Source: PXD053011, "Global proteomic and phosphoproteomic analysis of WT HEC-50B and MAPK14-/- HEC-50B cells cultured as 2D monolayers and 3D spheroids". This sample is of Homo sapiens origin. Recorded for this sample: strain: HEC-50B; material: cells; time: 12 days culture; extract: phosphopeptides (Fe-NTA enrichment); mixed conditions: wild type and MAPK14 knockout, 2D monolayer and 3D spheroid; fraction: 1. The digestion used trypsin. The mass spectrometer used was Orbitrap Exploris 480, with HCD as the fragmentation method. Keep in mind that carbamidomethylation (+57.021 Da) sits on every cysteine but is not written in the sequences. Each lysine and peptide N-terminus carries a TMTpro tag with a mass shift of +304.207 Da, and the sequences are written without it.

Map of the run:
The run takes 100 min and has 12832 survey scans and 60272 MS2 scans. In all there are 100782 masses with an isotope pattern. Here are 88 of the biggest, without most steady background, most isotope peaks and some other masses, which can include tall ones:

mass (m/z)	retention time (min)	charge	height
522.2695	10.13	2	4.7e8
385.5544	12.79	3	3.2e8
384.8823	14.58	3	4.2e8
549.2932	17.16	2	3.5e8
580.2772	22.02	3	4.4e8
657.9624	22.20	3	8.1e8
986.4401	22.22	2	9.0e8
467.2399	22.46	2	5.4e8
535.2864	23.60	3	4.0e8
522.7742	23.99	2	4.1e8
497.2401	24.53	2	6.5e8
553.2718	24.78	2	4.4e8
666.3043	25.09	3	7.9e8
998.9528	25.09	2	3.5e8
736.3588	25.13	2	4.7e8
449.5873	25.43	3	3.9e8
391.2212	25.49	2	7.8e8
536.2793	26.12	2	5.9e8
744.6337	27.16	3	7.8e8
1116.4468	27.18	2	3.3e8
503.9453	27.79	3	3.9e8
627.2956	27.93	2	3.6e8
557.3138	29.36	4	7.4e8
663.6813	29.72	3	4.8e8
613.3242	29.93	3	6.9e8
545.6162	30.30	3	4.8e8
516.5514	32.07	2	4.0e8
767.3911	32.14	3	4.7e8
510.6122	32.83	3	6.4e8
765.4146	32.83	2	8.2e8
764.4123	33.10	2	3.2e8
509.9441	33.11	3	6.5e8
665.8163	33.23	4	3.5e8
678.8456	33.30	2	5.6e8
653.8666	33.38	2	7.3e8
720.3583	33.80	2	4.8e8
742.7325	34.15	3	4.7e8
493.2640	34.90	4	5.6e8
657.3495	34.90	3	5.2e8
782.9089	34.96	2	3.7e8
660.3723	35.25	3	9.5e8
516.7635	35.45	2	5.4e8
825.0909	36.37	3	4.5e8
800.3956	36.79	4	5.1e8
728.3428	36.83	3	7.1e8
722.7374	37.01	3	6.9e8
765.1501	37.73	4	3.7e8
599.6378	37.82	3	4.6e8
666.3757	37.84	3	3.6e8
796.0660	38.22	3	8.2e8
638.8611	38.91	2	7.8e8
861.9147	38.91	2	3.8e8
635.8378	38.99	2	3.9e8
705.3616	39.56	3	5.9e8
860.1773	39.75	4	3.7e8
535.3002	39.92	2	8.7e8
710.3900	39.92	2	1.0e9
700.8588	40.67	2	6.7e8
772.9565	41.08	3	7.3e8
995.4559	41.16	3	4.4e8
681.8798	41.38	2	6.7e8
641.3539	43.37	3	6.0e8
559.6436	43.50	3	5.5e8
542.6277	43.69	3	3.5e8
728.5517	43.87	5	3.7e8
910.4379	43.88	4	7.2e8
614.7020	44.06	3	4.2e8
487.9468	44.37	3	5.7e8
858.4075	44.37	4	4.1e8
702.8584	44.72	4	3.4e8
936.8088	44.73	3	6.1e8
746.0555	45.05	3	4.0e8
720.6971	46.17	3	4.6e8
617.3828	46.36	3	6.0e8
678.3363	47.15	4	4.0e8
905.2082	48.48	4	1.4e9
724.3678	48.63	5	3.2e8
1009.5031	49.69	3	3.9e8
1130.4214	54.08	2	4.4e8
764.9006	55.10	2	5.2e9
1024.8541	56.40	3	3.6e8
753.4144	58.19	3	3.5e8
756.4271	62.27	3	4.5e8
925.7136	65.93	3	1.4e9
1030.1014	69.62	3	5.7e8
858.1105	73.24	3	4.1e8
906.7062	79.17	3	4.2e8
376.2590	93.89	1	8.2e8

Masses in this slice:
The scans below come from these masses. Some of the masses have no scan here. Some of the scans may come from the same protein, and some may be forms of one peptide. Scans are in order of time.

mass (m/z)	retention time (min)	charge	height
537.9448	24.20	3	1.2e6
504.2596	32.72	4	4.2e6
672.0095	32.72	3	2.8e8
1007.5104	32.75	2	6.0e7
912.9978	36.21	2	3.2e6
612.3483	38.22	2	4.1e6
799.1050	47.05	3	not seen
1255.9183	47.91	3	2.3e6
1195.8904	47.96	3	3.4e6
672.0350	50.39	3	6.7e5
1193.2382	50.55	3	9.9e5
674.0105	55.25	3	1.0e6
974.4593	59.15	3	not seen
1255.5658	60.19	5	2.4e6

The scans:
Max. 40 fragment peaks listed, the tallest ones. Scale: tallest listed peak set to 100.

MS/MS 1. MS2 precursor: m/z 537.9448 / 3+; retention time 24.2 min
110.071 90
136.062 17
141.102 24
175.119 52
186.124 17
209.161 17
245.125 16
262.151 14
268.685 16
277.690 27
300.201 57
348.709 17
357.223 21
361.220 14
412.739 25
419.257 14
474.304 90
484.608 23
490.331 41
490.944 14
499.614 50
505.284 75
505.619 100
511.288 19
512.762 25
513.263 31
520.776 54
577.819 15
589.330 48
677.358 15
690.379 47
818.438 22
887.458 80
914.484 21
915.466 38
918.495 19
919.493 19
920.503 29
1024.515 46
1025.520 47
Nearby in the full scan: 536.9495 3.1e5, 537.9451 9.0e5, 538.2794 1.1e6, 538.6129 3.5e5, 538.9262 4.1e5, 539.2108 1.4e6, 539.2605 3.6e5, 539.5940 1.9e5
Explained peaks: none made
Putative IDs: none found

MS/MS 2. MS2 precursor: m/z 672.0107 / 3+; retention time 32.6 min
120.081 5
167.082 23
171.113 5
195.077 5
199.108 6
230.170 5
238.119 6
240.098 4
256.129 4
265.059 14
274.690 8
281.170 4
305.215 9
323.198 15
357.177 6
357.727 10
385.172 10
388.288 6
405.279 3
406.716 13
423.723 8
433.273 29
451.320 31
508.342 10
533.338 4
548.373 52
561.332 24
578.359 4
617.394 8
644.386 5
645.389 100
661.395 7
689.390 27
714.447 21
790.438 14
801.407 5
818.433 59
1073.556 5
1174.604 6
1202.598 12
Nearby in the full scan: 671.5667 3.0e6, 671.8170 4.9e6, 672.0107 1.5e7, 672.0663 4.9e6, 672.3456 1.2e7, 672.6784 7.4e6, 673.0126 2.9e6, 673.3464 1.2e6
Explained peaks:
- 818.43: b4
- 548.37: y2
- 451.32: y1
- 433.27: b1
- 689.39: b3
- 561.33: b2
- 714.45: y4-H3PO4
- 265.06: int. PS(+79.97)
- 790.44: a4
- 406.72: y4 2+
- 1202.60: b8
- 385.17: int. EPTG
- 357.73: y4-H3PO4 2+
- 305.22: tag ion
- 274.69: y2 2+
- 617.39: y3-H3PO4
- 661.40: a3
- 199.11: int. PT
- 238.12: int. PTG-H2O
- 1174.60: a8
- 171.11: int. PT-CO
- 801.41: b4-NH3
- 1073.56: b7
- 256.13: int. PTG
- 533.34: a2
- 405.28: a1
Putative IDs:
* QQQEPTGEPS(+79.97)PK (confident, 99%)

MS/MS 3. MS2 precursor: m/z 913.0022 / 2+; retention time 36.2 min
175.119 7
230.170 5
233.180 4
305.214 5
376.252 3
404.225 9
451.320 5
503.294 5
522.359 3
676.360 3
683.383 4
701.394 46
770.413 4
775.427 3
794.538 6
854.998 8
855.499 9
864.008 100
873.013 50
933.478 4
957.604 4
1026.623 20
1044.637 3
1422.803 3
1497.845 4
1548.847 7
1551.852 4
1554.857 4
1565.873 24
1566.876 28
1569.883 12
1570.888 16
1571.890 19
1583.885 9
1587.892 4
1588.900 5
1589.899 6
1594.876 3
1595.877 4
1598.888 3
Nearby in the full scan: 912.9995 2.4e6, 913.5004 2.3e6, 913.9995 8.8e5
Explained peaks:
- 864.01: precursor-H3PO4 2+
- 701.39: y6
- 1026.62: b4-H3PO4
- 404.23: y3
- 175.12: y1
- 794.54: b2
- 305.21: tag ion
- 503.29: y4
- 933.48: y8-H3PO4
- 683.38: y6-H2O
- 770.41: y7-H3PO4
- 957.60: b3
Putative IDs:
* GKYS(+79.97)PTVQTR (likely, 80%)
* GKYSPT(+79.97)VQTR (unlikely, 10%)
The fragments leave the site open.

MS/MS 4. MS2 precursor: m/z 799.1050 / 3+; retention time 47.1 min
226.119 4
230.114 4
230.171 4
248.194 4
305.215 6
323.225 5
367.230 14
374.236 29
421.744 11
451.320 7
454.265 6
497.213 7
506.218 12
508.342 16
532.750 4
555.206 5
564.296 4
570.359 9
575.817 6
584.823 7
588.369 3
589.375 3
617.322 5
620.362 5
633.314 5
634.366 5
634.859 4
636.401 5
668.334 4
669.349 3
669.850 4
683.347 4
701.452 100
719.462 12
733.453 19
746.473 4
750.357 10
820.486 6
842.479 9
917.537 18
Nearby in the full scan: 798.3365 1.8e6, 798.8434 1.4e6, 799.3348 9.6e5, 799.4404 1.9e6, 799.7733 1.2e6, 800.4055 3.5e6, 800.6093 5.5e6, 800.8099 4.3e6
Explained peaks:
- 733.45: y4
- 917.54: y6
- 508.34: y2
- 367.23: y4 2+
- 421.74: b6-H3PO4 2+
- 842.48: b6-H3PO4
- 584.82: b10-H3PO4 2+
- 451.32: y1
- 820.49: y5
- 305.22: tag ion
- 636.40: y3
- 683.35: b11 2+
- 230.11: int. ATG
- 226.12: int. GAP
- 589.38: b3
Putative IDs:
* RGAPSS(+79.97)PATGVLPSPQGK (probable, 85%)
* RGAPS(+79.97)SPATGVLPSPQGK (unlikely, 15%)
The fragments leave the site open.

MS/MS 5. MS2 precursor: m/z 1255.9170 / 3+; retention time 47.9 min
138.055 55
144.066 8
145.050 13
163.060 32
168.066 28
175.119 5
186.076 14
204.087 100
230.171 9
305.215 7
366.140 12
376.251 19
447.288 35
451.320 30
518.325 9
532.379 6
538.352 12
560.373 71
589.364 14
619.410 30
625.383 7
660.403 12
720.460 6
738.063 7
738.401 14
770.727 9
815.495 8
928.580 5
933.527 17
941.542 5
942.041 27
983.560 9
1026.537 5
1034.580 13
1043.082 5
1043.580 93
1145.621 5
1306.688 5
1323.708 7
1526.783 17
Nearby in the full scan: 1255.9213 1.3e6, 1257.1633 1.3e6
Explained peaks:
- 204.09: HexNAc oxonium
- 1043.58: Y1 2+
- 560.37: b3
- 138.06: HexNAc fragment oxonium
- 447.29: b2
- 451.32: y1
- 168.07: HexNAc-2H2O oxonium
- 942.04: Y0 2+
- 376.25: b1
- 186.08: HexNAc-H2O oxonium
- 538.35: y2
- 366.14: HexHexNAc oxonium
- 144.07: HexNAc fragment oxonium
- 815.50: b6
- 305.22: tag ion
- 1323.71: y10
- 625.38: y3
- 532.38: a3
- 928.58: b7
- 1306.69: y10-NH3
Putative IDs:
* AAIPSALDTNSSK, glycosylated (about 1882 Da of glycan, composition uncertain), taking the precursor as the M+1 isotope peak (probable, 90%)

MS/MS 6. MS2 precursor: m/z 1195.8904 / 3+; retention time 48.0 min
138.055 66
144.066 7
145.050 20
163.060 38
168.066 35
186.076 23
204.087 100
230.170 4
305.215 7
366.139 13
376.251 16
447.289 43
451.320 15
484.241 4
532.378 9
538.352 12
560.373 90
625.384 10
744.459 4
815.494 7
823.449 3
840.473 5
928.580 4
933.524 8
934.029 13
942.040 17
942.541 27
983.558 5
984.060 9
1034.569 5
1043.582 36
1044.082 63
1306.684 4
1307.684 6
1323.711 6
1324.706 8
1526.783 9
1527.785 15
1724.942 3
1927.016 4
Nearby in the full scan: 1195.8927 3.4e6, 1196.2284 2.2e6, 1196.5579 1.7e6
Explained peaks:
- 204.09: HexNAc oxonium
- 560.37: b3
- 138.06: HexNAc fragment oxonium
- 1044.08: Y1 2+ M+1
- 447.29: b2
- 1043.58: Y1 2+
- 168.07: HexNAc-2H2O oxonium
- 942.54: Y0 2+ M+1
- 186.08: HexNAc-H2O oxonium
- 942.04: Y0 2+
- 376.25: b1
- 451.32: y1
- 366.14: HexHexNAc oxonium
- 538.35: y2
- 625.38: y3
- 532.38: a3
- 1324.71: y10 M+1
- 144.07: HexNAc fragment oxonium
- 815.49: b6
- 305.22: tag ion
- 1323.71: y10
- 1307.68: y10-NH3 M+1
- 840.47: y5
- 744.46: b5
- 484.24: int. PSALD
- 928.58: b7
- 1306.68: y10-NH3
- 823.45: y5-NH3
Putative IDs:
* AAIPSALDTN(+1702.58)SSK (probable, 90%)

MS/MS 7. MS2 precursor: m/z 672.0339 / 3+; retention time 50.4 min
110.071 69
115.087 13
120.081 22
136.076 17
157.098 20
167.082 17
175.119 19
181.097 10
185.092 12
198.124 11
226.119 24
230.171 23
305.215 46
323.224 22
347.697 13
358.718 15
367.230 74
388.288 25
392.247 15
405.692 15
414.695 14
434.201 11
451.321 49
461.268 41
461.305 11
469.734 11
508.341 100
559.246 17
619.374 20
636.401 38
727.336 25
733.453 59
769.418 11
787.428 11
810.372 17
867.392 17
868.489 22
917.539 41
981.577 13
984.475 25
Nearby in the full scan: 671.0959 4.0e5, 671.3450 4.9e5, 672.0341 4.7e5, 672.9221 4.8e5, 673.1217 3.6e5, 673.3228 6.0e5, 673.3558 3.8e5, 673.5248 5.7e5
Against scan 4, the neutral mass is about 381.21 Da lighter. The peaks in common include scan 4's y1, y2, y3, y4, y4 2+ and y6.
Explained peaks:
- 508.34: y2
- 367.23: y4 2+
- 733.45: y4
- 451.32: y1
- 305.22: tag ion
- 917.54: y6
- 461.27: b2-H3PO4
- 636.40: y3
- 727.34: b4
- 984.48: b7
- 226.12: int. PQ
- 157.10: int. GV
- 619.37: y3-NH3
- 810.37: b5-H2O
- 867.39: b6-H2O
- 167.08: int. PS-H2O
- 559.25: b2
- 392.25: b1
- 358.72: y4-NH3 2+
- 185.09: int. PS
- 787.43: b6-H3PO4
- 198.12: int. PQ-CO
Putative IDs:
* SS(+79.97)PATGVLPSPQGK (confident, 99%)

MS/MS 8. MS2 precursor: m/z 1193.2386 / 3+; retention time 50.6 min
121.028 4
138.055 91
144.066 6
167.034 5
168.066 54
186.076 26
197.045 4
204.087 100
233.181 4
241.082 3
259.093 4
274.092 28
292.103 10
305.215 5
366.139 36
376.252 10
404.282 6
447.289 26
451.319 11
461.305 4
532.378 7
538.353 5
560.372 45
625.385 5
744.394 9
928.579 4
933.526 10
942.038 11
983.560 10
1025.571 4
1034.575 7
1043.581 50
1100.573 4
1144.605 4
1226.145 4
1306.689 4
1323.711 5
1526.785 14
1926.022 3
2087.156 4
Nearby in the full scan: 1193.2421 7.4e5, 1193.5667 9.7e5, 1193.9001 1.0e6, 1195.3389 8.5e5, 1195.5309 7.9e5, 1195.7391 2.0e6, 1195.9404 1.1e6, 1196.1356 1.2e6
Explained peaks:
- 204.09: HexNAc oxonium
- 138.06: HexNAc fragment oxonium
- 168.07: HexNAc-2H2O oxonium
- 1043.58: Y1 2+
- 560.37: b3
- 366.14: HexHexNAc oxonium
- 274.09: NeuAc-H2O oxonium
- 447.29: b2
- 186.08: HexNAc-H2O oxonium
- 942.04: Y0 2+
- 451.32: y1
- 292.10: NeuAc oxonium
- 376.25: b1
- 532.38: a3
- 144.07: HexNAc fragment oxonium
- 1323.71: y10
- 625.39: y3
- 305.22: tag ion
- 538.35: y2
- 1306.69: y10-NH3
- 928.58: b7
- 1226.15: Y3 2+
Putative IDs:
* AAIPSALDTNSSK carrying about 1695 Da of N-glycan of unsettled composition (probable, 90%)

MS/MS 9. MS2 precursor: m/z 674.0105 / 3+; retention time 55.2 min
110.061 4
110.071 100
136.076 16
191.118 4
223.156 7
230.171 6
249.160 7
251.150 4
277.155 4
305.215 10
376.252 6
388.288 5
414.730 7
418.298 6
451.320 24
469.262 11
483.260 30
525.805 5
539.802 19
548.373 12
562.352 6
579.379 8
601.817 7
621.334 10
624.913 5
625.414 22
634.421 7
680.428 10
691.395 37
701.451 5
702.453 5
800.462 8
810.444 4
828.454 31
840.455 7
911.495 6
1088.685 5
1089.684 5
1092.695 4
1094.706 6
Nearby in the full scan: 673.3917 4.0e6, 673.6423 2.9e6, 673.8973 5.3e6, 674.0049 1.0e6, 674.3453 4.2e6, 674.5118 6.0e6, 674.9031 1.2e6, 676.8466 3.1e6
Explained peaks:
- 483.26: y6 2+
- 451.32: y1
- 539.80: y7 2+
- 136.08: Y immonium
- 621.33: y8 2+
- 305.22: tag ion
- 579.38: y2
- 562.35: y2-NH3
Putative IDs:
* MVY(+79.97)YLDPSSQK picked at isotope +1 (possible, 45%)
* MVYY(+79.97)LDPSSQK picked at isotope +1 (unlikely, 5%)
The fragments leave the site open.

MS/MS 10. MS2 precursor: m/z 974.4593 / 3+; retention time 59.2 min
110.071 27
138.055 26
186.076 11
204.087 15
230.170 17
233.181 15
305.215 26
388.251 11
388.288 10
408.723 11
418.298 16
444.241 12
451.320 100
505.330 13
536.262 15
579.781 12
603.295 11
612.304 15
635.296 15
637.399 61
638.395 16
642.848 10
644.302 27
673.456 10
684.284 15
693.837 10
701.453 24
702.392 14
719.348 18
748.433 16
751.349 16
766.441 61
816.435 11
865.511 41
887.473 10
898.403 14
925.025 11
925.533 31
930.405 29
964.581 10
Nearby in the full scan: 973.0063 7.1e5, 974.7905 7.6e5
Explained peaks:
- 451.32: y1
- 766.44: y3
- 637.40: y2
- 865.51: y4
- 930.41: b14-H3PO4 2+
- 644.30: b9-H3PO4 2+
- 110.07: H immonium
- 305.22: tag ion
- 751.35: b11-H3PO4 2+
- 638.40: b3-CH4SO
- 748.43: y3-H2O
- 418.30: b1
- 536.26: b7-H3PO4 2+
- 684.28: b9-H2O 2+
- 702.39: b3
- 444.24: b5 2+
- 579.78: b8-H3PO4 2+
- 408.72: b4 2+
- 816.44: b4
- 887.47: b5
- 693.84: b10-H3PO4 2+
- 964.58: y5
Putative IDs:
* LM(+15.99)HNAS(+79.97)DSEVDQDDVVEWK (probable, 90%)
* LM(+15.99)HNASDS(+79.97)EVDQDDVVEWK (unlikely, 10%)
The fragments leave the site open.

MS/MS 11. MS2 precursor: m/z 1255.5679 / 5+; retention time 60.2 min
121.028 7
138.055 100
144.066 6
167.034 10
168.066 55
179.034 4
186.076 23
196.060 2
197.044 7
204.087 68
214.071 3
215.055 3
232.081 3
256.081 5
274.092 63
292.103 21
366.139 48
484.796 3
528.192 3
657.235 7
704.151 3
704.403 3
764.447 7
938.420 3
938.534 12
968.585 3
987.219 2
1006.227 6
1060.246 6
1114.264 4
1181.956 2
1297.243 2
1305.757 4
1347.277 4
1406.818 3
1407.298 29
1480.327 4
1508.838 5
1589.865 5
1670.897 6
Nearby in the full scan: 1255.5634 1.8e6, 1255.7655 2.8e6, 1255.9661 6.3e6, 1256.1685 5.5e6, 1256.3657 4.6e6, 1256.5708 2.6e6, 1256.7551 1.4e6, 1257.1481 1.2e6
Explained peaks: none made
Putative IDs: not identified

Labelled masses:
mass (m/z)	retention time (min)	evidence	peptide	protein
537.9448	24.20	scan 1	unknown	-
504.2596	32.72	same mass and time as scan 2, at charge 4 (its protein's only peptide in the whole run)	QQQEPTGEPS(+79.97)PK	HMGA2 (rests on one peptide)
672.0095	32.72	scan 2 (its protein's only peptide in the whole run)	QQQEPTGEPS(+79.97)PK	HMGA2 (rests on one peptide)
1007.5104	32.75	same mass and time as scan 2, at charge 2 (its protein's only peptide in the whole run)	QQQEPTGEPS(+79.97)PK	HMGA2 (rests on one peptide)
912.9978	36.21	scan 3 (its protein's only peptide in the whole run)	GKYS(+79.97)PTVQTR (site uncertain)	PPL (rests on one peptide)
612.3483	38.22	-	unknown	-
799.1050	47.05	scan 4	RGAPSS(+79.97)PATGVLPSPQGK (site uncertain)	NUP188
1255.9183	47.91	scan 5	AAIPSALDTNSSK carrying about 1882 Da of N-glycan of unsettled composition, taking the precursor as the M+1 isotope peak	LGALS3BP
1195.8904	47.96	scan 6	AAIPSALDTN(+1702.58)SSK	LGALS3BP
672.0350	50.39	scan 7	SS(+79.97)PATGVLPSPQGK	NUP188
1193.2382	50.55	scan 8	AAIPSALDTNSSK, glycosylated (about 1695 Da of glycan, composition uncertain)	LGALS3BP
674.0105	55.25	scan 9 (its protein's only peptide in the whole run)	MVY(+79.97)YLDPSSQK picked at isotope +1 (only a guess)	NAA15, if the peptide is right (rests on one peptide)
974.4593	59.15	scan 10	LM(+15.99)HNAS(+79.97)DSEVDQDDVVEWK (site uncertain)	ADNP
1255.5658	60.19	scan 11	unknown	-

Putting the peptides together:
- Scans 4 and 7: 2 peptides of Nucleoporin NUP188 (NUP188, Q5SRE5). These scans cover residues 1704-1721 of its 1749 residues.